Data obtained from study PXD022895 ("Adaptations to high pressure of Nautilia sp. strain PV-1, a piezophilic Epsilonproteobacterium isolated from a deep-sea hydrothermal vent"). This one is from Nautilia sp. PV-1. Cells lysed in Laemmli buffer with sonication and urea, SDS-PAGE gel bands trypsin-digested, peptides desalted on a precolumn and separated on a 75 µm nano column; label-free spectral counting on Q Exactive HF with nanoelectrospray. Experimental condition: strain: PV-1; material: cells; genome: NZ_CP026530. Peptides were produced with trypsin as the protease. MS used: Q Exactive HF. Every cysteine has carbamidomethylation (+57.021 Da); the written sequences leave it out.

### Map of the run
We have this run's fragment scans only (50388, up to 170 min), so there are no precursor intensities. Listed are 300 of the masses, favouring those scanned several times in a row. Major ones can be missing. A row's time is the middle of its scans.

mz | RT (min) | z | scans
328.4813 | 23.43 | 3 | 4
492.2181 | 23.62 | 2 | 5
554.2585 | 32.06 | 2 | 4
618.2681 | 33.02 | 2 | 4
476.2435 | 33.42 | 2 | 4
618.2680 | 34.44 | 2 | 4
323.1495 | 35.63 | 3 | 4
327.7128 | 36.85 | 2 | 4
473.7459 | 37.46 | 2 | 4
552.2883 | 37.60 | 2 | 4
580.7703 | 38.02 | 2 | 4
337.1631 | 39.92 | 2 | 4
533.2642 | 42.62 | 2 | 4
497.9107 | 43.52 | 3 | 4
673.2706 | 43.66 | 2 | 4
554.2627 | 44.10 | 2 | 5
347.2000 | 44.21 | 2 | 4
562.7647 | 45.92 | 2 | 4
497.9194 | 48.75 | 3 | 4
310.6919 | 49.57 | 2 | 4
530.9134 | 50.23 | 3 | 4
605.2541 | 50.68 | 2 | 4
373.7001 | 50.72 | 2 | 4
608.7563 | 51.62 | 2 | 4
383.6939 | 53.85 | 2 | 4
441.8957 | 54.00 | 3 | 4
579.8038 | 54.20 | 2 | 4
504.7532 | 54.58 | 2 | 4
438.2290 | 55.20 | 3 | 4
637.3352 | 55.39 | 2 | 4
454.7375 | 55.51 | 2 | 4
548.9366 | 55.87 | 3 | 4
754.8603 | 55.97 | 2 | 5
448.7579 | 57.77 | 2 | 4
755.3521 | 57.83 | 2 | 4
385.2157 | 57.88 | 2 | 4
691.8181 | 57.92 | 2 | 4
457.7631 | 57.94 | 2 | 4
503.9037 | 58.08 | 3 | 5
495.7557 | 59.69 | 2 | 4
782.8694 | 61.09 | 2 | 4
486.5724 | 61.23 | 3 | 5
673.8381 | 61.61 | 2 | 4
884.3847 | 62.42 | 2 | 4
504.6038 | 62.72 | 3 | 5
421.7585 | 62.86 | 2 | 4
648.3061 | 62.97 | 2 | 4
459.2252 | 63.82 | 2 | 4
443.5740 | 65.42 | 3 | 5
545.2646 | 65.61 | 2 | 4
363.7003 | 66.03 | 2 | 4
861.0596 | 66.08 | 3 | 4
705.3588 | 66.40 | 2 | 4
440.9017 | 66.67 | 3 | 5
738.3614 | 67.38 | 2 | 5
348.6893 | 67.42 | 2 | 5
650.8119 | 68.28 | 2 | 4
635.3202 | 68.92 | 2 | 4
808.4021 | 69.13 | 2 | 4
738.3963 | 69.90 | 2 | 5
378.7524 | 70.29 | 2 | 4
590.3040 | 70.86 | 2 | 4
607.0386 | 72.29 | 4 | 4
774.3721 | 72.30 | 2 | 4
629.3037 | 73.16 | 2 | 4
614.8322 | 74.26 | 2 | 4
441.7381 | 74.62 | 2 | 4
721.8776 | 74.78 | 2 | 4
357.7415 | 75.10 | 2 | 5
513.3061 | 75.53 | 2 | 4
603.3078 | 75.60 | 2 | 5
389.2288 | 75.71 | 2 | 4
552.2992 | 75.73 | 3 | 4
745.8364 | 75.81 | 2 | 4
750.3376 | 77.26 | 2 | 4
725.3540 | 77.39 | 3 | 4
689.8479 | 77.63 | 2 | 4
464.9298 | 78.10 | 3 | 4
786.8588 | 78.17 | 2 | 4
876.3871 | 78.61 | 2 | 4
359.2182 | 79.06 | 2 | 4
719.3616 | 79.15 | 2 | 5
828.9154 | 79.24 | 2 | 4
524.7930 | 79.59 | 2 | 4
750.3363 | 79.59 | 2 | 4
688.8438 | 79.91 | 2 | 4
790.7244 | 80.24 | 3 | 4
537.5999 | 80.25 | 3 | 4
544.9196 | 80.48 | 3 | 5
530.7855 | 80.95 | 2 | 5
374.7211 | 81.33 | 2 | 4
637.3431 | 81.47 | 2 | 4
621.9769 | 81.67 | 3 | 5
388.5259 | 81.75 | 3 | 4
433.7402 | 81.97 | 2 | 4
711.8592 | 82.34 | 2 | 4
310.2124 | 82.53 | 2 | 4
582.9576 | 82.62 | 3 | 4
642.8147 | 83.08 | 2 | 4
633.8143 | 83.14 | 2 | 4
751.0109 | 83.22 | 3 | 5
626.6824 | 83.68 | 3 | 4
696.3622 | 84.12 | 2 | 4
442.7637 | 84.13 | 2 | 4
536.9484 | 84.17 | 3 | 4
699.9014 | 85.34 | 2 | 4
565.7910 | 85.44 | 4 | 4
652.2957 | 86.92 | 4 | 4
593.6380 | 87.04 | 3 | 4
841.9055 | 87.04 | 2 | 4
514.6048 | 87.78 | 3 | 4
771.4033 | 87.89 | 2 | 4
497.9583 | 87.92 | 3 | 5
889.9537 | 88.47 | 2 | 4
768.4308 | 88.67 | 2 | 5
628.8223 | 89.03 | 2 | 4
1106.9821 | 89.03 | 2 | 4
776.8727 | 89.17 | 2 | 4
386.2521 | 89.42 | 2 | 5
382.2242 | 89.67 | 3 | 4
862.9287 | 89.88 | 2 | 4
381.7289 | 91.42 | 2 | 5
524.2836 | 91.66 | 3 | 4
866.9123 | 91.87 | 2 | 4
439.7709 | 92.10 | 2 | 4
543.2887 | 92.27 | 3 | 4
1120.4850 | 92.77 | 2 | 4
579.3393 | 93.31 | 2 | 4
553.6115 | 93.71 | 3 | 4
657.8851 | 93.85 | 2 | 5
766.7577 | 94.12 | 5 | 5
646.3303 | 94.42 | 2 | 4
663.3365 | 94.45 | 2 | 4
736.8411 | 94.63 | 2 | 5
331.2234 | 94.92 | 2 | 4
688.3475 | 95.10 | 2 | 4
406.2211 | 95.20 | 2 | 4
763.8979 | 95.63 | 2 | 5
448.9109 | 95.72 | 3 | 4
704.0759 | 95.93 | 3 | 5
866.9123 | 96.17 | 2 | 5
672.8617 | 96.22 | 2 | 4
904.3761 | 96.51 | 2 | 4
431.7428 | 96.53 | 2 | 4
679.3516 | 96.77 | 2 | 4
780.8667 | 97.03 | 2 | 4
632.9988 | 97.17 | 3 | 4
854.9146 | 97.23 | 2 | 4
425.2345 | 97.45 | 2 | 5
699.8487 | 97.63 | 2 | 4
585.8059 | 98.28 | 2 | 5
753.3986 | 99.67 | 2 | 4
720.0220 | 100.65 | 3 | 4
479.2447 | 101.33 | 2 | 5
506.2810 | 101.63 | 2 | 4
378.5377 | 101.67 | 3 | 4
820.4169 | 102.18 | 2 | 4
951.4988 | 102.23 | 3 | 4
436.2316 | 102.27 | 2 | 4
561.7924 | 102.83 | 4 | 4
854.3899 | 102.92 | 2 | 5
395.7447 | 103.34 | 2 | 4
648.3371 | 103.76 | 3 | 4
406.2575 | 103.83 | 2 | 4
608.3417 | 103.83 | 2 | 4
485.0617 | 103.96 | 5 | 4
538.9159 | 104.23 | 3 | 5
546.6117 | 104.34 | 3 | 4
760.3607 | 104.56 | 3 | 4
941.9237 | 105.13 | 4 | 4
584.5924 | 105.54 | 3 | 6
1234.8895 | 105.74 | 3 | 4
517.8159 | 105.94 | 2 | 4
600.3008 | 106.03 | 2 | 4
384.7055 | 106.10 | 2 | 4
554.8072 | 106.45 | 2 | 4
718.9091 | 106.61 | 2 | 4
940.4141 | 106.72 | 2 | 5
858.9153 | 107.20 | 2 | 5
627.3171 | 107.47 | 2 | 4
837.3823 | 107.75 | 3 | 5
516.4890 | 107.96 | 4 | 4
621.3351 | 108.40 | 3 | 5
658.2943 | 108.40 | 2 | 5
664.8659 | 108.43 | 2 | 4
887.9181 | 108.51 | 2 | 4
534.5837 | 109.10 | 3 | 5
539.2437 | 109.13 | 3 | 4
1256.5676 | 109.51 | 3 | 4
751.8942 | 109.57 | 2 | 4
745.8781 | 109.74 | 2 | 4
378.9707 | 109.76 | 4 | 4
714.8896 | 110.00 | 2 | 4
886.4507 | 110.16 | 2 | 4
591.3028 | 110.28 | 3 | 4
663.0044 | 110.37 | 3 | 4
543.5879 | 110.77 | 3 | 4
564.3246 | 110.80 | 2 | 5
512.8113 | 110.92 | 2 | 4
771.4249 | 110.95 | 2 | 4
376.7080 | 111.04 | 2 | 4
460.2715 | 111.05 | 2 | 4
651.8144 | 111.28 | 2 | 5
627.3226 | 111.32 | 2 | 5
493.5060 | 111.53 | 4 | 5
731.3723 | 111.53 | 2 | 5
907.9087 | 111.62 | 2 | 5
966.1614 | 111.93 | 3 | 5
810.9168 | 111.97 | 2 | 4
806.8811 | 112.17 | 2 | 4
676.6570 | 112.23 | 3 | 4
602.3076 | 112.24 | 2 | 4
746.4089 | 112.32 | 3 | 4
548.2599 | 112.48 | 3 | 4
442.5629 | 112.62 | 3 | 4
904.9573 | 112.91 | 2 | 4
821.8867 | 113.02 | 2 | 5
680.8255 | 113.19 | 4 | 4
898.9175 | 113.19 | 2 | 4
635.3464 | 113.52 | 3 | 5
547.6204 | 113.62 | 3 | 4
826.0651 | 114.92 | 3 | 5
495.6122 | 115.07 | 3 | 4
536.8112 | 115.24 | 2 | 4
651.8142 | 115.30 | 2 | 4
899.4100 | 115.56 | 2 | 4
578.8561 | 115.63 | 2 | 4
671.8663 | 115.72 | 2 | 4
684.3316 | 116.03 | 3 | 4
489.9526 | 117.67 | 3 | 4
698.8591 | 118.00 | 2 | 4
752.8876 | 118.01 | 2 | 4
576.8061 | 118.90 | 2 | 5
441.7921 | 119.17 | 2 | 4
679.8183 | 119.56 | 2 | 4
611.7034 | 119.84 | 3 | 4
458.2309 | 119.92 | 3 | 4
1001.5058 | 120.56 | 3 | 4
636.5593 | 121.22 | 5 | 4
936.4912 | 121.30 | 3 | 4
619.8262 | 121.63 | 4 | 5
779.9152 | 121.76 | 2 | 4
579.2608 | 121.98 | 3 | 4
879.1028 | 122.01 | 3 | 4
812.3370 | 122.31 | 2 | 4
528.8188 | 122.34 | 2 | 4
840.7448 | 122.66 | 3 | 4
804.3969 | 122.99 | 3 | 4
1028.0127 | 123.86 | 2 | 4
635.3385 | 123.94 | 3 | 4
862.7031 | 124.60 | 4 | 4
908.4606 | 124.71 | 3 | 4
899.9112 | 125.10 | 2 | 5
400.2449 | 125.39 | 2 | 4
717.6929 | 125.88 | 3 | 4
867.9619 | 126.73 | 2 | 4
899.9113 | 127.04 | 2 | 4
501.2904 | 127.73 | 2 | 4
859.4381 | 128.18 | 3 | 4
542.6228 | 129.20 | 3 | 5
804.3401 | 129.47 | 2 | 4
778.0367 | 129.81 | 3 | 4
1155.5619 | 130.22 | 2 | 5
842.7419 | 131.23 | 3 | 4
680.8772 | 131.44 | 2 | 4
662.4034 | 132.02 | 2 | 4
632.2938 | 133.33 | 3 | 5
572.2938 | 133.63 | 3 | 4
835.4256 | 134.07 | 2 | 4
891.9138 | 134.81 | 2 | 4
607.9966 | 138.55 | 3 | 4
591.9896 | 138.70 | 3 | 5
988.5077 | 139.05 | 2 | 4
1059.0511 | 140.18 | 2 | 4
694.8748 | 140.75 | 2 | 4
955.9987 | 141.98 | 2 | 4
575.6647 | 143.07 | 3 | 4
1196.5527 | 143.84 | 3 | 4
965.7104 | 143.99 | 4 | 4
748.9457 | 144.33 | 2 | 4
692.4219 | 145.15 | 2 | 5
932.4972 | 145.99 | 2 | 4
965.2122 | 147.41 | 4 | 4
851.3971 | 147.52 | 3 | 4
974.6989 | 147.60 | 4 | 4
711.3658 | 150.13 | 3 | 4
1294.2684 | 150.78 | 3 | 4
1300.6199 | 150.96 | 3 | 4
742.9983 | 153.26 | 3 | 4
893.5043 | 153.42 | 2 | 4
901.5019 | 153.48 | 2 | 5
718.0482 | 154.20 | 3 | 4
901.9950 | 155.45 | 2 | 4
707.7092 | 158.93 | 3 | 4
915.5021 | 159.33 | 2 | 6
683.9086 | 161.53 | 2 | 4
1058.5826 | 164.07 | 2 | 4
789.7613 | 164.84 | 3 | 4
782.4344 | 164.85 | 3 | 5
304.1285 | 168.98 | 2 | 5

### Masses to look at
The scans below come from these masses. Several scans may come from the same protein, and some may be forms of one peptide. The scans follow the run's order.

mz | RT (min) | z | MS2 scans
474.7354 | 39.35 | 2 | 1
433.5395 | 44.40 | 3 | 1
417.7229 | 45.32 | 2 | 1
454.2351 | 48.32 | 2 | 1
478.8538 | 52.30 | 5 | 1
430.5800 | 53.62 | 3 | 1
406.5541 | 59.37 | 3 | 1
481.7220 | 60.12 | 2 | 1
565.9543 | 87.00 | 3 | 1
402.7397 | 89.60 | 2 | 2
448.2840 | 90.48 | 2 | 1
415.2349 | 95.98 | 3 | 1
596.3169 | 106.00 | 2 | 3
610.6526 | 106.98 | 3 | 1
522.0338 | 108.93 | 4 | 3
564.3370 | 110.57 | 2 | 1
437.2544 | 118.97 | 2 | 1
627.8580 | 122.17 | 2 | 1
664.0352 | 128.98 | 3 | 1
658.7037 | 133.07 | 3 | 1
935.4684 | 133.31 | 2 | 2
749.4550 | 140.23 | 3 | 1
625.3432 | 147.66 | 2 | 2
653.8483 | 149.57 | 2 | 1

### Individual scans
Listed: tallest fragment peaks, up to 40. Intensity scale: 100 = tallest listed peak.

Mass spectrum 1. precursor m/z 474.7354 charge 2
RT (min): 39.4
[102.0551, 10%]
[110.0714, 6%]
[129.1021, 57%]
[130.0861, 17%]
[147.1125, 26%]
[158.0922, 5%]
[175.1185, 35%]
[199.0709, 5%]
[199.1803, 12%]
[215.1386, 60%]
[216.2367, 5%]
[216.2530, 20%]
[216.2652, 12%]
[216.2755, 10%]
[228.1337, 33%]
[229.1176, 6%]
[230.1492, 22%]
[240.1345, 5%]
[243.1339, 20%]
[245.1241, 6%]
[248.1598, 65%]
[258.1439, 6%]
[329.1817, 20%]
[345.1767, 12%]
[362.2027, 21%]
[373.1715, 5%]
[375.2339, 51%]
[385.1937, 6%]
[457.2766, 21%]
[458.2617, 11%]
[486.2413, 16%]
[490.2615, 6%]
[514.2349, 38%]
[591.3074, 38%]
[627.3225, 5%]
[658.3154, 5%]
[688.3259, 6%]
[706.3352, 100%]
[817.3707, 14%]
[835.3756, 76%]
Proposed peptide: IEDTDLSR
Match confidence: very strong, 99%
Protein: Glutamate--tRNA ligase (gltX, B9L7E4, Nautilia profundicola)
Ions assigned: 102.0551 [immonium E], 158.0922 [y1-NH3], 175.1185 [y1], 215.1386 [a2], 229.1176 [internal DL], 243.1339 [b2], 245.1241 [y2-NH3], 375.2339 [y3], 490.2615 [y4], 591.3074 [y5], 688.3259 [y6-H2O], 706.3352 [y6], 817.3707 [y7-H2O], 835.3756 [y7]

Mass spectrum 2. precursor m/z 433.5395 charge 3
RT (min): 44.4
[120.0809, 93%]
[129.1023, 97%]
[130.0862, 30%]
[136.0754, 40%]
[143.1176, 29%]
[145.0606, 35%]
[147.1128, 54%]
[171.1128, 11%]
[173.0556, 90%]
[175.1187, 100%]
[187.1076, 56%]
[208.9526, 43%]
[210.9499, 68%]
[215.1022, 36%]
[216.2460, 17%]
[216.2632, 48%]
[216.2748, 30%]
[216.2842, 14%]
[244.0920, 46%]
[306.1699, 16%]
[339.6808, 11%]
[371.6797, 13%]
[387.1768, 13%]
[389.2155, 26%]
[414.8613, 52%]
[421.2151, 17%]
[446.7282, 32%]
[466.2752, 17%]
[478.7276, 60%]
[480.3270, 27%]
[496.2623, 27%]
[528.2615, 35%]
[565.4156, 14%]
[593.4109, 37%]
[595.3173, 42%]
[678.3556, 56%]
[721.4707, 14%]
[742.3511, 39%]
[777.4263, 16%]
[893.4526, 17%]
Proposed peptide: DGAVDVM(+15.99)EYKR
Match confidence: very strong, 99%
Protein: Glutamate--tRNA ligase (gltX, B9L7E4, Nautilia profundicola)
Ions assigned: 136.0754 [immonium Y], 145.0606 [a2], 173.0556 [b2], 175.1187 [y1], 244.0920 [b3], 339.6808 [y5-CH4SO(2+)], 371.6797 [y5(2+)], 389.2155 [y6-CH4SO(2+)], 421.2151 [y6(2+)], 446.7282 [y7-CH4SO(2+)], 466.2752 [y3], 478.7276 [y7(2+)], 496.2623 [y8-CH4SO(2+)], 528.2615 [y8(2+)], 595.3173 [y4], 678.3556 [y5-CH4SO], 742.3511 [y5], 777.4263 [y6-CH4SO]

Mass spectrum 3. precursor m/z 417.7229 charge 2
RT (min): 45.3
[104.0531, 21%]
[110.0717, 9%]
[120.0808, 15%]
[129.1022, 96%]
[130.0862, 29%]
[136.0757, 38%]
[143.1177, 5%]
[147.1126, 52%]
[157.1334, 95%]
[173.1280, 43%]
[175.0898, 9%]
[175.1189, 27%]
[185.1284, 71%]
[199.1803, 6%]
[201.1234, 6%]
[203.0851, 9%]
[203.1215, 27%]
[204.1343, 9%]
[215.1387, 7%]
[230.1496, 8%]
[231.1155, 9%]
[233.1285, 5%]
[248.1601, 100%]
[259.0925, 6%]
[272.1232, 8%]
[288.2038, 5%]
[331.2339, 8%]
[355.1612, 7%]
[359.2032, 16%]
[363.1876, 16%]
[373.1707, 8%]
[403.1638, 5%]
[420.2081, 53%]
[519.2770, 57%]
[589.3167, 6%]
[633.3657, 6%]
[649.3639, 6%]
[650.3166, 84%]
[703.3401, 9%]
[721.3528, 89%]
Proposed peptide: IAMVGDTK
Match confidence: very strong, 99%
Protein: Glutamate--tRNA ligase (gltX, B9L7E4, Nautilia profundicola)
Ions assigned: 104.0531 [immonium M], 129.1022 [y1-H2O], 130.0862 [y1-NH3], 147.1126 [y1], 157.1334 [a2], 175.0898 [internal AM-CO], 185.1284 [b2], 203.0851 [internal AM], 203.1215 [internal MV-CO], 230.1496 [y2-H2O], 231.1155 [internal MV], 248.1601 [y2], 272.1232 [internal VGD], 363.1876 [y3], 373.1707 [internal VGDT], 403.1638 [internal MVGD], 420.2081 [y4], 519.2770 [y5], 650.3166 [y6], 703.3401 [y7-H2O], 721.3528 [y7]

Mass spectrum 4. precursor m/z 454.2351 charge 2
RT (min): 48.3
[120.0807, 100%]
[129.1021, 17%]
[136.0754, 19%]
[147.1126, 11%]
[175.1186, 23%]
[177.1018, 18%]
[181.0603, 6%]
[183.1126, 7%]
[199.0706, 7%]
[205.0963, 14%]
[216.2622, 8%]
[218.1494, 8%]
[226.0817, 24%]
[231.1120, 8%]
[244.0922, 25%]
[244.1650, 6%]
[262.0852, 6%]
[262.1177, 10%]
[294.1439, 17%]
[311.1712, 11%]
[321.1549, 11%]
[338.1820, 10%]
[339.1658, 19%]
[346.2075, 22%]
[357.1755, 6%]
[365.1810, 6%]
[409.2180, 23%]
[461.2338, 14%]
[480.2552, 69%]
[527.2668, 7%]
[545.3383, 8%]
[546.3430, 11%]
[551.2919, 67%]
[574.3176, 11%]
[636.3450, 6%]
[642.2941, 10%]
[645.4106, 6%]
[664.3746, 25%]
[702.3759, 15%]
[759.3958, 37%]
Proposed peptide: ENLAAAYR
Match confidence: very strong, 99%
Protein: Twitching motility protein (NAMH_1143, B9LA81, Nautilia profundicola)
Ions assigned: 136.0754 [immonium Y], 175.1186 [y1], 226.0817 [b2-H2O], 244.0922 [b2], 321.1549 [y2-NH3], 338.1820 [y2], 339.1658 [b3-H2O], 357.1755 [b3], 409.2180 [y3], 480.2552 [y4], 551.2919 [y5], 664.3746 [y6]

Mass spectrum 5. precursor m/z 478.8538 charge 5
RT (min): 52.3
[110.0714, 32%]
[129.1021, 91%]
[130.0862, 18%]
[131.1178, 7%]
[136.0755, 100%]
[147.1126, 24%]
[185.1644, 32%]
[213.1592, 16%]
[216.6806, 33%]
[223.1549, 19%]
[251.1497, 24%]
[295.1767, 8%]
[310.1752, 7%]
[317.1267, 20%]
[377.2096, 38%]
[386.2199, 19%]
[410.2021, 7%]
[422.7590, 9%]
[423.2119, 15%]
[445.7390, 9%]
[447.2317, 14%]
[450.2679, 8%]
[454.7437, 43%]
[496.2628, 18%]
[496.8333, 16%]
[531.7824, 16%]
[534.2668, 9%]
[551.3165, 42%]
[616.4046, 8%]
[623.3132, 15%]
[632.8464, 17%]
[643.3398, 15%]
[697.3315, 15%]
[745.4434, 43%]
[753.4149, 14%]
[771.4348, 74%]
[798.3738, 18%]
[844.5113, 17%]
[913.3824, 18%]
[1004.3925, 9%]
Proposed peptide: HIIDKETAM(+15.99)AYTTKPEELRK
Match confidence: strong, 90%
Protein: Twitching motility protein (NAMH_1143, B9LA81, Nautilia profundicola)
Ions assigned: 110.0714 [immonium H], 129.1021 [y1-H2O], 130.0862 [y1-NH3], 136.0755 [immonium Y], 147.1126 [y1], 223.1549 [a2], 251.1497 [b2], 295.1767 [b5-H2O(2+)], 386.2199 [y6(2+)], 445.7390 [b8-H2O(2+)], 450.2679 [y7(2+)], 454.7437 [b8(2+)], 551.3165 [y9(2+)], 632.8464 [y10(2+)], 771.4348 [y6]

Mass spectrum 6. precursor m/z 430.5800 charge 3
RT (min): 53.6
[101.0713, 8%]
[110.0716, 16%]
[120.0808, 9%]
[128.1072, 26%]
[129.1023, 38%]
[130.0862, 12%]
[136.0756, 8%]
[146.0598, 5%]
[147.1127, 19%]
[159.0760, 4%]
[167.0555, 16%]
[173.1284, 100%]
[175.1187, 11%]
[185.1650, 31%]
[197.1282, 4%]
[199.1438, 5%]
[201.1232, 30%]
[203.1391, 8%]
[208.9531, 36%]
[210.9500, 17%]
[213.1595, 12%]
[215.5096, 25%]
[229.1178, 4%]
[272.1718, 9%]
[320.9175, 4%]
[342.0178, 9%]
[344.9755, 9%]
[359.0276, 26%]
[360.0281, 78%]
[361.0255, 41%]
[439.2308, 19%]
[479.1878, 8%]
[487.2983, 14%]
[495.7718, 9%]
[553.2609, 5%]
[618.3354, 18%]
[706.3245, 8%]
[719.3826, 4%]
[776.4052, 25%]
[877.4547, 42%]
Proposed peptide: TVVLTGTMSKPR
Match confidence: very strong, 99%
Protein: DNA ligase (ligA, B9L8R4, Nautilia profundicola)
Ions assigned: 173.1284 [a2], 175.1187 [y1], 201.1232 [b2], 272.1718 [y2], 439.2308 [y8(2+)], 487.2983 [y4], 495.7718 [y9(2+)], 618.3354 [y5], 719.3826 [y6], 776.4052 [y7], 877.4547 [y8]

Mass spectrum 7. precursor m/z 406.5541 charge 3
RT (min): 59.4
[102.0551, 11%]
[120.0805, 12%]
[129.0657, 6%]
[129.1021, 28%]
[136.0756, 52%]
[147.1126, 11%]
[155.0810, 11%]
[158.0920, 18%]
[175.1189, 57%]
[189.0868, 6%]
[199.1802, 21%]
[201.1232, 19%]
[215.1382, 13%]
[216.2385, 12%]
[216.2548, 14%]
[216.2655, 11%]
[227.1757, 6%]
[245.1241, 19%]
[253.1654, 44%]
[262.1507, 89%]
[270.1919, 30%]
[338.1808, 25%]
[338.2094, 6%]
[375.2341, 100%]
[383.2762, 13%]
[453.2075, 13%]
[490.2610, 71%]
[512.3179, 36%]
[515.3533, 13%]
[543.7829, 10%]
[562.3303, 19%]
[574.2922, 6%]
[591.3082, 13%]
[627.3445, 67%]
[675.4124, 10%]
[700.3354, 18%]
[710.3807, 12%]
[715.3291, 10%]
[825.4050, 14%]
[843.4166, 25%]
Compared with scan 1, the neutral mass is about 269.18 Da heavier. Shared peaks include scan 1's y1, y3, y4 and y5. Shifted by that mass: scan 1's b2 to 512.3179 (b4 here).
Proposed peptide: LRIEDTDLSR
Match confidence: very strong, 99%
Protein: Glutamate--tRNA ligase (gltX, B9L7E4, Nautilia profundicola)
Ions assigned: 102.0551 [immonium E], 158.0920 [y1-NH3], 175.1189 [y1], 201.1232 [internal LS], 245.1241 [y2-NH3], 253.1654 [b2-NH3], 262.1507 [y2], 270.1919 [b2], 375.2341 [y3], 383.2762 [b3], 490.2610 [y4], 512.3179 [b4], 543.7829 [y9-H2O(2+)], 591.3082 [y5], 627.3445 [b5], 710.3807 [b6-H2O], 825.4050 [b7-H2O], 843.4166 [b7]

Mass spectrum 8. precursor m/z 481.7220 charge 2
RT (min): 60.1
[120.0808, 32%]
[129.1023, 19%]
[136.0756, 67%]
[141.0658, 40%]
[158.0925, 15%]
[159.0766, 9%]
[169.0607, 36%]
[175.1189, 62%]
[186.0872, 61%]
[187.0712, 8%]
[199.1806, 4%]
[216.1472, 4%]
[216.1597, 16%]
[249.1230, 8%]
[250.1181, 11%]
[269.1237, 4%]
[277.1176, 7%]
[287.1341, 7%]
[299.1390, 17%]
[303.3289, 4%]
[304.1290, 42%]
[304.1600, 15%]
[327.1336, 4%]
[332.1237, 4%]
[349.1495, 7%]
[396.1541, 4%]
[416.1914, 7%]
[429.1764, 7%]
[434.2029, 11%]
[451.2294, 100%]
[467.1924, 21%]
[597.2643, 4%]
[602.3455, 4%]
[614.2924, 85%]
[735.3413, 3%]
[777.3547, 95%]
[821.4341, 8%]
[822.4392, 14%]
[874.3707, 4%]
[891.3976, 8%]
Proposed peptide: ANYYFER
Match confidence: very strong, 99%
Protein: Twitching motility protein (NAMH_1143, B9LA81, Nautilia profundicola)
Ions assigned: 120.0808 [immonium F], 136.0756 [immonium Y], 158.0925 [a2], 169.0607 [b2-NH3], 175.1189 [y1], 186.0872 [b2], 249.1230 [internal FE-CO], 277.1176 [internal FE], 287.1341 [y2-NH3], 299.1390 [y4-NH3(2+)], 304.1600 [y2], 327.1336 [internal YY], 332.1237 [b3-NH3], 349.1495 [b3], 434.2029 [y3-NH3], 451.2294 [y3], 597.2643 [y4-NH3], 614.2924 [y4], 777.3547 [y5], 874.3707 [y6-NH3], 891.3976 [y6]

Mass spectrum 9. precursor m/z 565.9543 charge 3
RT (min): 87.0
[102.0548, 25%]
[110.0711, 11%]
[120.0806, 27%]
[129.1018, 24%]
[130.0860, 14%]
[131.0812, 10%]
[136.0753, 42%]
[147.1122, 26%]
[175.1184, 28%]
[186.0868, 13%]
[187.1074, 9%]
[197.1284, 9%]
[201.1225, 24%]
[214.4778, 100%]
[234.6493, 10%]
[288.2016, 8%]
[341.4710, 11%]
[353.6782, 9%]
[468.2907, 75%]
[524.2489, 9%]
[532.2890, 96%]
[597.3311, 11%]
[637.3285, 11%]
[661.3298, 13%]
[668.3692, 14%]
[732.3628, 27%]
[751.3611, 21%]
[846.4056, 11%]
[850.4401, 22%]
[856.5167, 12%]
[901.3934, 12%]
Proposed peptide: ASDLHLNVNAEPM(+15.99)LR
Match confidence: very strong, 99%
Protein: Twitching motility protein (NAMH_1143, B9LA81, Nautilia profundicola)
Ions assigned: 102.0548 [immonium E], 110.0711 [immonium H], 131.0812 [a2], 175.1184 [y1], 288.2016 [y2], 468.2907 [y4-CH4SO], 524.2489 [b5], 532.2890 [y4], 597.3311 [y5-CH4SO], 637.3285 [b6], 661.3298 [y5], 668.3692 [y6-CH4SO], 732.3628 [y6], 751.3611 [b7], 846.4056 [y7], 850.4401 [b8]

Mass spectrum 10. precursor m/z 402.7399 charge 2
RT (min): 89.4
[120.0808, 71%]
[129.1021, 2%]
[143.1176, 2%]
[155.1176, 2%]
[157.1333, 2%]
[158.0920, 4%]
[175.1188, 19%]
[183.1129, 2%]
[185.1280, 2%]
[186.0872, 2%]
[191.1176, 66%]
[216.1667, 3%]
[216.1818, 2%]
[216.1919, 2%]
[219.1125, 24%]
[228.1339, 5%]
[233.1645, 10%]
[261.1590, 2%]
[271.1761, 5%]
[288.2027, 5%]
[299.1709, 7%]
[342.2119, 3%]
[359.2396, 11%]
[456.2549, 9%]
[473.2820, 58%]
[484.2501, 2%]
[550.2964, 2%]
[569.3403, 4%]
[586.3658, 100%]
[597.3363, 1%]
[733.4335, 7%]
Proposed peptide: AFLNALR
Match confidence: very strong, 99%
Protein: Twitching motility protein (NAMH_1143, B9LA81, Nautilia profundicola)
Ions assigned: 120.0808 [immonium F], 157.1333 [internal AL-CO], 158.0920 [y1-NH3], 175.1188 [y1], 185.1280 [internal AL], 186.0872 [internal NA], 191.1176 [a2], 219.1125 [b2], 228.1339 [internal LN], 233.1645 [internal FL-CO], 261.1590 [internal FL], 271.1761 [y2-NH3], 288.2027 [y2], 299.1709 [internal LNA], 342.2119 [y3-NH3], 359.2396 [y3], 456.2549 [y4-NH3], 473.2820 [y4], 569.3403 [y5-NH3], 586.3658 [y5], 733.4335 [y6]

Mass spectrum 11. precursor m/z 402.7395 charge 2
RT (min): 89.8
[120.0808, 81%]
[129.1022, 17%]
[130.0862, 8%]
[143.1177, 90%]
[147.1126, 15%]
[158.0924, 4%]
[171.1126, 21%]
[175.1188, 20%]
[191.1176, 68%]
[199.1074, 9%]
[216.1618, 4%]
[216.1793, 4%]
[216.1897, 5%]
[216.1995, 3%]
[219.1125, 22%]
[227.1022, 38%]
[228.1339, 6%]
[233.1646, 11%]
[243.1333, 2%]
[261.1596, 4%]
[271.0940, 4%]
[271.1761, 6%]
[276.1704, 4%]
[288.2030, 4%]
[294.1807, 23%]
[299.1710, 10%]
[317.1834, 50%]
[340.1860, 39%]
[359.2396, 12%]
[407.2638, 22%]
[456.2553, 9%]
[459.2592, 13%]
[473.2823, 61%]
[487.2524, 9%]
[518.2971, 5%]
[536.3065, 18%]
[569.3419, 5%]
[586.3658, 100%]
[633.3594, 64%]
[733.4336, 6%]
The same precursor as scan 10 and at about the same time. Recurring here: scan 10's b2, y1, y2, y3, y4, y5 and y6.
Proposed peptide: AFLNALR
Match confidence: very strong, 99%
Protein: Twitching motility protein (NAMH_1143, B9LA81, Nautilia profundicola)
Ions assigned: 120.0808 [immonium F], 158.0924 [y1-NH3], 175.1188 [y1], 191.1176 [a2], 219.1125 [b2], 228.1339 [internal LN], 233.1646 [internal FL-CO], 261.1596 [internal FL], 271.1761 [y2-NH3], 288.2030 [y2], 299.1710 [internal LNA], 359.2396 [y3], 456.2553 [y4-NH3], 473.2823 [y4], 569.3419 [y5-NH3], 586.3658 [y5], 733.4336 [y6]

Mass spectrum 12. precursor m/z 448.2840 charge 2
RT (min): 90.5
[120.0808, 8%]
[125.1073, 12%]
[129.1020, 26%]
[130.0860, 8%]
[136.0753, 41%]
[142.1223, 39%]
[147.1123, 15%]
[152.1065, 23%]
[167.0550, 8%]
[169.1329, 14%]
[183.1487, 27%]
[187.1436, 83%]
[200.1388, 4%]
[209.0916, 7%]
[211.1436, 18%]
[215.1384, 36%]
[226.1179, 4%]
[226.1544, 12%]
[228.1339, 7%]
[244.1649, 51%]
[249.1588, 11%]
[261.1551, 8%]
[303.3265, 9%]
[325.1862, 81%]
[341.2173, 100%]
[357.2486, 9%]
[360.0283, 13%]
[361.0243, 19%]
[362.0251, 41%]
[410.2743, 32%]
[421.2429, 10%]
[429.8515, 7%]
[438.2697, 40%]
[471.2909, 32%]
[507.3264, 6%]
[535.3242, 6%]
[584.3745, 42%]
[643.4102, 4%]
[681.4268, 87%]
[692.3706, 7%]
Proposed peptide: LTPLNLPK
Match confidence: very strong, 98%
Protein: Twitching motility protein (NAMH_1143, B9LA81, Nautilia profundicola)
Ions assigned: 129.1020 [y1-H2O], 130.0860 [y1-NH3], 147.1123 [y1], 183.1487 [internal PL-CO], 187.1436 [a2], 200.1388 [internal LN-CO], 211.1436 [internal PL], 215.1384 [b2], 226.1544 [y2-H2O], 228.1339 [internal LN], 244.1649 [y2], 325.1862 [internal PLN], 341.2173 [y6(2+)], 357.2486 [y3], 438.2697 [internal PLNL], 471.2909 [y4], 535.3242 [internal PLNLP], 584.3745 [y5], 681.4268 [y6]

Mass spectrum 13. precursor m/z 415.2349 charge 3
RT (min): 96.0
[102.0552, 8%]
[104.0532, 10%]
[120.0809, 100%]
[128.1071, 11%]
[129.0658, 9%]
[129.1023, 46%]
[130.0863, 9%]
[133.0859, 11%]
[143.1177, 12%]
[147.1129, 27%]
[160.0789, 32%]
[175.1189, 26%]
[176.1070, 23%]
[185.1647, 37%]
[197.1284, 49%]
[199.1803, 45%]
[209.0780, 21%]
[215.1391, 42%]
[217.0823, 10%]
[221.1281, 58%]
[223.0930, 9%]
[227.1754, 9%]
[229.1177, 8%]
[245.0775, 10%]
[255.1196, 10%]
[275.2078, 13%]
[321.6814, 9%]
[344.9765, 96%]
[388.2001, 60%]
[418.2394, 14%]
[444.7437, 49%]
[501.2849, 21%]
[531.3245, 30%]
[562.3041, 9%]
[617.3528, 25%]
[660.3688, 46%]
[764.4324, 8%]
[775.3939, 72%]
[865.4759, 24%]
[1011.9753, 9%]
Proposed peptide: EILIDELKDR
Match confidence: very strong, 99%
Protein: Glutamate--tRNA ligase (gltX, B9L7E4, Nautilia profundicola)
Ions assigned: 102.0552 [a1], 175.1189 [y1], 215.1391 [a2], 321.6814 [y5-H2O(2+)], 388.2001 [y6(2+)], 418.2394 [y3], 444.7437 [y7(2+)], 501.2849 [y8(2+)], 531.3245 [y4], 660.3688 [y5], 775.3939 [y6]

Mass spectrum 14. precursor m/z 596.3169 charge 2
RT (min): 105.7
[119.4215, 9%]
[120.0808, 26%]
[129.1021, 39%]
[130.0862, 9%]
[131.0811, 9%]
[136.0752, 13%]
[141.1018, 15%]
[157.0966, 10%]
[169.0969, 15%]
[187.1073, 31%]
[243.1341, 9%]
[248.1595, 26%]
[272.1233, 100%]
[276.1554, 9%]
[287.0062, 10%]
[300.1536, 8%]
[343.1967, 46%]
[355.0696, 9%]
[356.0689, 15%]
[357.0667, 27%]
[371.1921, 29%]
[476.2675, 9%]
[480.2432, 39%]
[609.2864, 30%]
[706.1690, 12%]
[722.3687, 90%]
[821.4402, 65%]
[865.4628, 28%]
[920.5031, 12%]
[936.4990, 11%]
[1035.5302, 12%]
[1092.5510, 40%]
Proposed peptide: VGDVVLEGFEK
Match confidence: very strong, 99%
Protein: DNA ligase (ligA, B9L8R4, Nautilia profundicola)
Ions assigned: 120.0808 [immonium F], 129.1021 [a2], 130.0862 [y1-NH3], 157.0966 [b2], 243.1341 [internal LE], 272.1233 [b3], 276.1554 [y2], 300.1536 [internal LEG], 343.1967 [a4], 371.1921 [b4], 480.2432 [y4], 609.2864 [y5], 722.3687 [y6], 821.4402 [y7], 920.5031 [y8], 1035.5302 [y9], 1092.5510 [y10]

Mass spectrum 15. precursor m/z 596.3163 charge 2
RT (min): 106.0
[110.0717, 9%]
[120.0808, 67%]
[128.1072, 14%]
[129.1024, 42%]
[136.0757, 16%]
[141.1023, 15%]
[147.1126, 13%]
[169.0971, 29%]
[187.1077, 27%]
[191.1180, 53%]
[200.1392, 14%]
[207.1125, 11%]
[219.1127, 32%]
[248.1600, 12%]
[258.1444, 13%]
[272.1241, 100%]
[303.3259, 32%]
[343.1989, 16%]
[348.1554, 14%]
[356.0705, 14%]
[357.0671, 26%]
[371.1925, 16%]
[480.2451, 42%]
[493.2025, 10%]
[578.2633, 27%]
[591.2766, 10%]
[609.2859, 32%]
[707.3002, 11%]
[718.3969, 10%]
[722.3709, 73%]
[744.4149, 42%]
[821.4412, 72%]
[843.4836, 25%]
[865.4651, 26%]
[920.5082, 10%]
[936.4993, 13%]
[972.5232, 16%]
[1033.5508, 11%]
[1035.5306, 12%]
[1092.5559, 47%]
Same precursor as scan 14 and at about the same time. Shared peaks include that scan's b4, y4, y5, y6, y7, y8, y9 and y10.
Proposed peptide: VGDVVLEGFEK
Match confidence: very strong, 99%
Protein: DNA ligase (ligA, B9L8R4, Nautilia profundicola)
Ions assigned: 120.0808 [immonium F], 129.1024 [a2], 147.1126 [y1], 258.1444 [y2-H2O], 272.1241 [b3], 343.1989 [a4], 371.1925 [b4], 480.2451 [y4], 591.2766 [y5-H2O], 609.2859 [y5], 722.3709 [y6], 821.4412 [y7], 920.5082 [y8], 1035.5306 [y9], 1092.5559 [y10]

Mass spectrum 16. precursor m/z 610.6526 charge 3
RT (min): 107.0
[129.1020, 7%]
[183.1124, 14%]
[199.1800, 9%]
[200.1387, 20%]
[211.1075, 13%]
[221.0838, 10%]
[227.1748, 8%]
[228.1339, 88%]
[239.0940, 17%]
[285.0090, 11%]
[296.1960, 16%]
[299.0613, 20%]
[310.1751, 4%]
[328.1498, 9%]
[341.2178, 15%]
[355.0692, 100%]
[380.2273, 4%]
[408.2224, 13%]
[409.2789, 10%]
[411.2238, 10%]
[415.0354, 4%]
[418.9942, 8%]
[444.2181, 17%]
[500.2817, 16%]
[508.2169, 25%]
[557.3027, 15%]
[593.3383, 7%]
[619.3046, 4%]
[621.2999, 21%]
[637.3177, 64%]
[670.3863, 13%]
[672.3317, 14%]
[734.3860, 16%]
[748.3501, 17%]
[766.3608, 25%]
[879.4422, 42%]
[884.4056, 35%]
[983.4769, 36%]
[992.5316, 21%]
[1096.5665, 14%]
Proposed peptide: ASLREDPDVILIGEM(+15.99)R
Match confidence: strong, 90%
Protein: Twitching motility protein (NAMH_1143, B9LA81, Nautilia profundicola)
Ions assigned: 328.1498 [b6-NH3(2+)], 444.2181 [y4-CH4SO], 508.2169 [y4], 557.3027 [b5], 621.2999 [y5], 637.3177 [y11(2+)], 670.3863 [y6-CH4SO], 672.3317 [b6], 734.3860 [y6], 884.4056 [b8], 983.4769 [b9], 1096.5665 [b10]

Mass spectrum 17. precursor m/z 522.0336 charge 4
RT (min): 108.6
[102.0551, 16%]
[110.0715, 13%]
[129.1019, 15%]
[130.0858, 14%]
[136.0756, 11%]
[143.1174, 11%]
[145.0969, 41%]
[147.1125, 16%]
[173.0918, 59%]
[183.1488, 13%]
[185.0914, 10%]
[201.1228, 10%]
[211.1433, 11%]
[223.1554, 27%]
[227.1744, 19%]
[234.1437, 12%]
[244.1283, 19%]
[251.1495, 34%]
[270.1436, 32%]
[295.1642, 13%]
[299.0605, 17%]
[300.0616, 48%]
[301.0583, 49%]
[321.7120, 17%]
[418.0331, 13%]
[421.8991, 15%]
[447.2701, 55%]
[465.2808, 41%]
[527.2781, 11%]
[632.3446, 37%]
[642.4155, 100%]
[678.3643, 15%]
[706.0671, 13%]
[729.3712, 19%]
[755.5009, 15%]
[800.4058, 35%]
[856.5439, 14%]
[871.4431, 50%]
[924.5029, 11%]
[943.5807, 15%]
Proposed peptide: HIITIEDPIEFVHEHKK
Match confidence: strong, 90%
Protein: Twitching motility protein (NAMH_1143, B9LA81, Nautilia profundicola)
Ions assigned: 102.0551 [immonium E], 110.0715 [immonium H], 129.1019 [y1-H2O], 130.0858 [y1-NH3], 147.1125 [y1], 223.1554 [a2], 251.1495 [b2], 421.8991 [y10(3+)], 447.2701 [b4-H2O], 465.2808 [b4], 527.2781 [y8(2+)], 632.3446 [y10(2+)], 678.3643 [y5], 924.5029 [y7]

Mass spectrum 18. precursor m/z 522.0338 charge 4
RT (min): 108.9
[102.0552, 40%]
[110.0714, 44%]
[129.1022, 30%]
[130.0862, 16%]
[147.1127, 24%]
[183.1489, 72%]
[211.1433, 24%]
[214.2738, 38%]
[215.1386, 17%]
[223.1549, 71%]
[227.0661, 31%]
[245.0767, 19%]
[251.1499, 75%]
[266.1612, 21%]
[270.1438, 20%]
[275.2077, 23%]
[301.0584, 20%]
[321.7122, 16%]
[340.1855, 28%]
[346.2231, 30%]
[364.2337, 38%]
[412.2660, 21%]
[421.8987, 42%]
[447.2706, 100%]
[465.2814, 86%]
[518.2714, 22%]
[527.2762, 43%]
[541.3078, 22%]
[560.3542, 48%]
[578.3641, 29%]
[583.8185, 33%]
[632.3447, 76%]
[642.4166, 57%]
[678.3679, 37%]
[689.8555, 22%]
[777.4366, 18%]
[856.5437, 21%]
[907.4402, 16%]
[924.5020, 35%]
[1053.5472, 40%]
Same precursor as scan 17 and at about the same time. Shared peaks include that scan's b2, b4, y1, y5, y7, y8(2+), y10(2+) and y10(3+).
Proposed peptide: HIITIEDPIEFVHEHKK
Match confidence: very strong, 99%
Protein: Twitching motility protein (NAMH_1143, B9LA81, Nautilia profundicola)
Ions assigned: 102.0552 [immonium E], 110.0714 [immonium H], 129.1022 [y1-H2O], 130.0862 [y1-NH3], 147.1127 [y1], 183.1489 [internal PI-CO], 211.1433 [internal PI], 215.1386 [internal IT], 223.1549 [a2], 227.0661 [internal ED-H2O], 245.0767 [internal ED], 251.1499 [b2], 266.1612 [internal HK], 275.2077 [y2], 340.1855 [internal PIE], 346.2231 [b3-H2O], 364.2337 [b3], 412.2660 [y3], 421.8987 [y10(3+)], 447.2706 [b4-H2O], 465.2814 [b4], 518.2714 [y8-H2O(2+)], 527.2762 [y8(2+)], 541.3078 [y4], 560.3542 [b5-H2O], 578.3641 [b5], 583.8185 [y9(2+)], 632.3447 [y10(2+)], 678.3679 [y5], 689.8555 [y11(2+)], 777.4366 [y6], 924.5020 [y7], 1053.5472 [y8]

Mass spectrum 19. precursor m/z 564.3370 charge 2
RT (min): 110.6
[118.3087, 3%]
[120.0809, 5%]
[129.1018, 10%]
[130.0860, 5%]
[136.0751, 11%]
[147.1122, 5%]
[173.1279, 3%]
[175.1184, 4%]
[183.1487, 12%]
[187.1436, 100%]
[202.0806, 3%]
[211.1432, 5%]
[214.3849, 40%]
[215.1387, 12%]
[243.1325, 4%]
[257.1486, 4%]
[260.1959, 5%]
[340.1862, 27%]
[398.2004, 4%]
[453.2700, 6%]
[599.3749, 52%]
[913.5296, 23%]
Proposed peptide: TINSIPLEIK
Match confidence: strong, 85%
Other contenders: none of these - very weak, 15%
Protein: DNA ligase (ligA, B9L8R4, Nautilia profundicola)
Ions assigned: 129.1018 [y1-H2O], 130.0860 [y1-NH3], 147.1122 [y1], 183.1487 [internal IP-CO], 187.1436 [a2], 202.0806 [internal NS], 211.1432 [internal IP], 215.1387 [b2], 243.1325 [internal LE], 260.1959 [y2], 340.1862 [internal PLE], 398.2004 [b4-H2O], 453.2700 [internal IPLE], 599.3749 [y5], 913.5296 [y8]

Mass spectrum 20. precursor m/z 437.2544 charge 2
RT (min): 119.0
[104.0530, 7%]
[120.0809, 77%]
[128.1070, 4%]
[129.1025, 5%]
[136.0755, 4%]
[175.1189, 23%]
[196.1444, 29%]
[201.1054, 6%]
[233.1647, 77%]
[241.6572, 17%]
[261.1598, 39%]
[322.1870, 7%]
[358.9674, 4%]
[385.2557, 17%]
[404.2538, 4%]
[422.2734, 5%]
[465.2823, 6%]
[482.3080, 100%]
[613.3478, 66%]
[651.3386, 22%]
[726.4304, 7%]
Proposed peptide: FLMPPLR
Match confidence: very strong, 99%
Protein: Glutamate--tRNA ligase (gltX, B9L7E4, Nautilia profundicola)
Ions assigned: 104.0530 [immonium M], 120.0809 [immonium F], 175.1189 [y1], 233.1647 [a2], 241.6572 [y4(2+)], 261.1598 [b2], 385.2557 [y3], 465.2823 [y4-NH3], 482.3080 [y4], 613.3478 [y5], 726.4304 [y6]

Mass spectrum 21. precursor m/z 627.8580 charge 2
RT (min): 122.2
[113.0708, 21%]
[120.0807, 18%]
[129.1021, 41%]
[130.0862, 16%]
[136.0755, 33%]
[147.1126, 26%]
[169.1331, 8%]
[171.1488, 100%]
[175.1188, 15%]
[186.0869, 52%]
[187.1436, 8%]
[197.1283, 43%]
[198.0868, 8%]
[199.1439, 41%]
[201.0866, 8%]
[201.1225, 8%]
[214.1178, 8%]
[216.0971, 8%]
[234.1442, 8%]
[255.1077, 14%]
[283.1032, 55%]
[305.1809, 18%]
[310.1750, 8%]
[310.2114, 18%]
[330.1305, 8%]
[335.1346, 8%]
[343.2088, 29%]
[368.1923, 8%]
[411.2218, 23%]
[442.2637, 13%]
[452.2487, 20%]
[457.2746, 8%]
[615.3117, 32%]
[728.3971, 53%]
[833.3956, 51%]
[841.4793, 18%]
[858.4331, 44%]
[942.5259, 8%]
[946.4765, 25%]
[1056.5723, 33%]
Proposed peptide: VVNTIIYFASK
Match confidence: very strong, 99%
Protein: DNA ligase (ligA, B9L8R4, Nautilia profundicola)
Ions assigned: 120.0807 [immonium F], 129.1021 [y1-H2O], 130.0862 [y1-NH3], 136.0755 [immonium Y], 147.1126 [y1], 171.1488 [a2], 198.0868 [internal NT-H2O], 199.1439 [b2], 214.1178 [internal VN], 216.0971 [internal NT], 234.1442 [y2], 305.1809 [y3], 442.2637 [internal NTII], 452.2487 [y4], 615.3117 [y5], 728.3971 [y6], 841.4793 [y7], 942.5259 [y8], 1056.5723 [y9]

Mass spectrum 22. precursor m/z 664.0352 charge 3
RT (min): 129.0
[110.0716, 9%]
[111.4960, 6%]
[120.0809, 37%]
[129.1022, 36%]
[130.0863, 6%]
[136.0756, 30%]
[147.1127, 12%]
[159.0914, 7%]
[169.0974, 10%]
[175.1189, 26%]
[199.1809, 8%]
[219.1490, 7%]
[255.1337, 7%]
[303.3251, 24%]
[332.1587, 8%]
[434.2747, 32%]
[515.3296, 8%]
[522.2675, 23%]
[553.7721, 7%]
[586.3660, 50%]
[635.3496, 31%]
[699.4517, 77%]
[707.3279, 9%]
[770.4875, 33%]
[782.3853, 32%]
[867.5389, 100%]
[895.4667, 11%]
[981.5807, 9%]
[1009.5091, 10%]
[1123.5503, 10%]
Proposed peptide: IAAHEIM(+15.99)INNPAIANLIR
Match confidence: very strong, 99%
Protein: Twitching motility protein (NAMH_1143, B9LA81, Nautilia profundicola)
Ions assigned: 110.0716 [immonium H], 169.0974 [internal PA], 175.1189 [y1], 434.2747 [y8(2+)], 515.3296 [y4], 522.2675 [b5], 553.7721 [b10-NH3(2+)], 586.3660 [y5], 635.3496 [b6], 699.4517 [y6], 770.4875 [y7], 782.3853 [b7], 867.5389 [y8], 895.4667 [b8], 981.5807 [y9], 1009.5091 [b9], 1123.5503 [b10]

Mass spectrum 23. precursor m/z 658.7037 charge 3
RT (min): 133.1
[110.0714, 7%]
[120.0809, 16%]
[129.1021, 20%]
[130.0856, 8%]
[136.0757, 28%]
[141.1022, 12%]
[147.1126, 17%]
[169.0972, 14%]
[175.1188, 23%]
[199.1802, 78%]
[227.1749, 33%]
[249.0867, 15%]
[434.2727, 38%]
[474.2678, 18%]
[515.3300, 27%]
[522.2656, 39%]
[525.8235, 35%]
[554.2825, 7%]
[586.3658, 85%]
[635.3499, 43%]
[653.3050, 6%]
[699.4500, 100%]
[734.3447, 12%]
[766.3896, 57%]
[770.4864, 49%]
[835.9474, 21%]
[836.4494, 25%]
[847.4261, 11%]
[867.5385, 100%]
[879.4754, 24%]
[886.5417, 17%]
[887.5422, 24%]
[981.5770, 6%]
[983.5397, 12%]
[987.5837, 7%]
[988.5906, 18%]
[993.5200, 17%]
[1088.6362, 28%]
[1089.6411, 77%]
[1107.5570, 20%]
Compared with scan 22, this peptide measures about 15.99 Da lighter. The peaks in common include scan 22's y1, y4, y5, y6, y7, y8, y8(2+) and y9. Moved by the same mass: scan 22's b7 to 766.3896, b8 to 879.4754, b9 to 993.5200, b10 to 1107.5570.
Proposed peptide: IAAHEIMINNPAIANLIR
Match confidence: very strong, 99%
Protein: Twitching motility protein (NAMH_1143, B9LA81, Nautilia profundicola)
Ions assigned: 110.0714 [immonium H], 141.1022 [internal PA-CO], 169.0972 [internal PA], 175.1188 [y1], 199.1802 [internal LI-CO], 227.1749 [internal LI], 434.2727 [y8(2+)], 515.3300 [y4], 522.2656 [b5], 554.2825 [b10(2+)], 586.3658 [y5], 635.3499 [b6], 699.4500 [y6], 766.3896 [b7], 770.4864 [y7], 867.5385 [y8], 879.4754 [b8], 981.5770 [y9], 993.5200 [b9], 1107.5570 [b10]

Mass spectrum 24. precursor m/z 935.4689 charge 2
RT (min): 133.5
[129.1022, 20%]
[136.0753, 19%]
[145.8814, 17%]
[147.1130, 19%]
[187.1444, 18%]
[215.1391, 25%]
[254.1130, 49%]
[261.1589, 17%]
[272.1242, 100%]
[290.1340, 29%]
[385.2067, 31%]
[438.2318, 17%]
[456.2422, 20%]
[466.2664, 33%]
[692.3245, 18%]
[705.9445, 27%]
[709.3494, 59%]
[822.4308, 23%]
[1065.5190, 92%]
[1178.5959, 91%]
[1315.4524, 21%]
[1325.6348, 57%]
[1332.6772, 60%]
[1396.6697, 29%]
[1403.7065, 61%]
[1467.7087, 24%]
Proposed peptide: STTLAAM(+15.99)INEINE(+14.02)AFSK
Match confidence: very weak, 35%
Other contenders: none of these - moderate, 65%
Protein: Twitching motility protein (NAMH_1143, B9LA81, Nautilia profundicola), if the peptide is right
Ions assigned: 129.1022 [y1-H2O], 147.1130 [y1], 187.1444 [internal TL-CO], 215.1391 [internal TL], 272.1242 [b3-H2O], 290.1340 [b3], 385.2067 [b4-H2O], 456.2422 [b5-H2O], 692.3245 [b7], 709.3494 [y6], 822.4308 [y7], 1065.5190 [y9], 1178.5959 [y10], 1325.6348 [y11], 1332.6772 [y12-CH4SO], 1396.6697 [y12], 1403.7065 [y13-CH4SO], 1467.7087 [y13]

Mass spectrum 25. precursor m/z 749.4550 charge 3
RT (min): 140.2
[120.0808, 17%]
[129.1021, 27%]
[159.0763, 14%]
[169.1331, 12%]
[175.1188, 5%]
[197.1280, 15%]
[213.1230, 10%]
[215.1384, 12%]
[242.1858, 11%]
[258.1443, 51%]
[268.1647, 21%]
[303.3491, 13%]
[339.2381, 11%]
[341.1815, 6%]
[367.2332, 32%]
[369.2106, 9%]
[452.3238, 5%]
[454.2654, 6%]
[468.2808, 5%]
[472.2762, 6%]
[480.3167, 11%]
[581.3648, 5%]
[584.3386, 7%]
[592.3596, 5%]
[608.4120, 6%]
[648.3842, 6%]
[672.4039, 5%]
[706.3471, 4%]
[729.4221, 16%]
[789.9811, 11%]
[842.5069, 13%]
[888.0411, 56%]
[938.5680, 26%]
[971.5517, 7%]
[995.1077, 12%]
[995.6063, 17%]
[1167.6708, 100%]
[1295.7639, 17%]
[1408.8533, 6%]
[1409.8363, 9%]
Proposed peptide: TGVLTPVAVLKPVEIGGVIVER
Match confidence: very strong, 99%
Protein: DNA ligase (ligA, B9L8R4, Nautilia profundicola)
Ions assigned: 159.0763 [b2], 169.1331 [internal PV-CO], 175.1188 [y1], 197.1280 [internal PV], 215.1384 [internal LT], 242.1858 [internal LK], 258.1443 [b3], 268.1647 [internal PVA], 339.2381 [internal LKP], 367.2332 [internal PVAV], 369.2106 [internal TPVA], 454.2654 [b5-H2O], 472.2762 [b5], 480.3167 [internal PVAVL], 584.3386 [y11(2+)], 608.4120 [internal PVAVLK], 648.3842 [y12(2+)], 672.4039 [y6], 729.4221 [y7], 789.9811 [y15(2+)], 842.5069 [y8], 888.0411 [y17(2+)], 938.5680 [y18(2+)], 971.5517 [y9], 995.1077 [y19(2+)], 995.6063 [y19(2+)+i], 1167.6708 [y11], 1295.7639 [y12], 1408.8533 [y13]

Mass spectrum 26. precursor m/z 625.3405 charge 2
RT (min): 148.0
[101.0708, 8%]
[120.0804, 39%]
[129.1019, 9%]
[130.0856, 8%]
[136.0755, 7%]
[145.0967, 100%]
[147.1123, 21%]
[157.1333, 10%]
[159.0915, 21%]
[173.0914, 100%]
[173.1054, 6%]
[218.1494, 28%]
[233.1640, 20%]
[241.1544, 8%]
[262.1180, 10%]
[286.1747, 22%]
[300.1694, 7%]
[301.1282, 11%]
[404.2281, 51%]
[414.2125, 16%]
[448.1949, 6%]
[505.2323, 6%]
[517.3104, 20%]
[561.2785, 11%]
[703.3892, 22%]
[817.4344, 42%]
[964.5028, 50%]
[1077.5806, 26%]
Proposed peptide: TALFNWLWAK
Match confidence: very strong, 99%
Protein: Glutamate--tRNA ligase (gltX, B9L7E4, Nautilia profundicola)
Ions assigned: 120.0804 [immonium F], 129.1019 [y1-H2O], 130.0856 [y1-NH3], 145.0967 [a2], 147.1123 [y1], 159.0915 [immonium W], 173.0914 [b2], 218.1494 [y2], 262.1180 [internal FN], 286.1747 [b3], 300.1694 [internal WL], 301.1282 [internal NW], 404.2281 [y3], 414.2125 [internal NWL], 448.1949 [internal FNW], 517.3104 [y4], 561.2785 [internal LFNW], 703.3892 [y5], 817.4344 [y6], 964.5028 [y7], 1077.5806 [y8]

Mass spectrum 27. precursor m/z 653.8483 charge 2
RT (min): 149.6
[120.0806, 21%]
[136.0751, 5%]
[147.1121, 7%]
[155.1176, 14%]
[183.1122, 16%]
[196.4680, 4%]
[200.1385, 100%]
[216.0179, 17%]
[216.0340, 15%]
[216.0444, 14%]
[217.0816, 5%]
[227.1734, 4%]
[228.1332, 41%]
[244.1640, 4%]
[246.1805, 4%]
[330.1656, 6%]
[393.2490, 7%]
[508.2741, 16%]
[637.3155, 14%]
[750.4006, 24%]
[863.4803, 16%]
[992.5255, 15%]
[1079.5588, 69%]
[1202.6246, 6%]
Proposed peptide: NLSEILEDFVK
Match confidence: very strong, 99%
Protein: Response regulator receiver domain protein (NAMH_1299, B9L5Q4, Nautilia profundicola)
Ions assigned: 120.0806 [immonium F], 147.1121 [y1], 200.1385 [a2], 217.0816 [internal SE], 227.1734 [internal IL], 228.1332 [b2], 246.1805 [y2], 330.1656 [internal LSE], 393.2490 [y3], 508.2741 [y4], 637.3155 [y5], 750.4006 [y6], 863.4803 [y7], 992.5255 [y8], 1079.5588 [y9]

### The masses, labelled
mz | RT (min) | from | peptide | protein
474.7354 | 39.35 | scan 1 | IEDTDLSR | gltX
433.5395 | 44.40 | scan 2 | DGAVDVM(+15.99)EYKR | gltX
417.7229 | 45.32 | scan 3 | IAMVGDTK | gltX
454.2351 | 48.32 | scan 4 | ENLAAAYR | Twitching motility protein (B9LA81)
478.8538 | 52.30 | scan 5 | HIIDKETAM(+15.99)AYTTKPEELRK | Twitching motility protein (B9LA81)
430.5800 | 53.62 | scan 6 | TVVLTGTMSKPR | ligA
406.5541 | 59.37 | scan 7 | LRIEDTDLSR | gltX
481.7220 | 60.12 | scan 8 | ANYYFER | Twitching motility protein (B9LA81)
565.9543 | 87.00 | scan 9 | ASDLHLNVNAEPM(+15.99)LR | Twitching motility protein (B9LA81)
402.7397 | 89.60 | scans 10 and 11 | AFLNALR | Twitching motility protein (B9LA81)
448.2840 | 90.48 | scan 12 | LTPLNLPK | Twitching motility protein (B9LA81)
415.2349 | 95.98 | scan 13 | EILIDELKDR | gltX
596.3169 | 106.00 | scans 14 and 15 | VGDVVLEGFEK | ligA
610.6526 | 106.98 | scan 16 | ASLREDPDVILIGEM(+15.99)R | Twitching motility protein (B9LA81)
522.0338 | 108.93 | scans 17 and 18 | HIITIEDPIEFVHEHKK | Twitching motility protein (B9LA81)
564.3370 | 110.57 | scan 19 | TINSIPLEIK | ligA
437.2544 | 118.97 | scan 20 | FLMPPLR | gltX
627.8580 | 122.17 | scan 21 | VVNTIIYFASK | ligA
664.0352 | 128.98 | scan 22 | IAAHEIM(+15.99)INNPAIANLIR | Twitching motility protein (B9LA81)
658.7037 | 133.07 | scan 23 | IAAHEIMINNPAIANLIR | Twitching motility protein (B9LA81)
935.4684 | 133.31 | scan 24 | STTLAAM(+15.99)INEINE(+14.02)AFSK (only a guess) | Twitching motility protein (B9LA81), if the peptide is right
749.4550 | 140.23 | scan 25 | TGVLTPVAVLKPVEIGGVIVER | ligA
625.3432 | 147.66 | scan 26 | TALFNWLWAK | gltX
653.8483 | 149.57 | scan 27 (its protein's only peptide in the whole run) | NLSEILEDFVK | Response regulator receiver domain protein (B9L5Q4) (rests on one peptide)

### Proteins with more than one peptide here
- Scans 1, 2, 3, 7, 13, 20 and 26: 7 peptides of Glutamate--tRNA ligase (gltX, B9L7E4, Nautilia profundicola). These scans cover residues 21-30, 38-47, 239-249, 335-344 and 417-431 of its 461 residues.
- Scans 4, 5, 8, 9, 10, 11, 12, 16, 17, 18, 22 and 23: 9 peptides of Twitching motility protein (NAMH_1143, B9LA81, Nautilia profundicola). These scans cover residues 19-33, 38-45, 87-101, 158-174, 188-210, 281-298 and 332-351 of its 355 residues. Scan 24 may belong here too.
- Scans 6, 14, 15, 19, 21 and 25: 5 peptides of DNA ligase (ligA, B9L8R4, Nautilia profundicola). These scans cover residues 62-72, 150-159, 328-349, 427-437 and 586-597 of its 656 residues.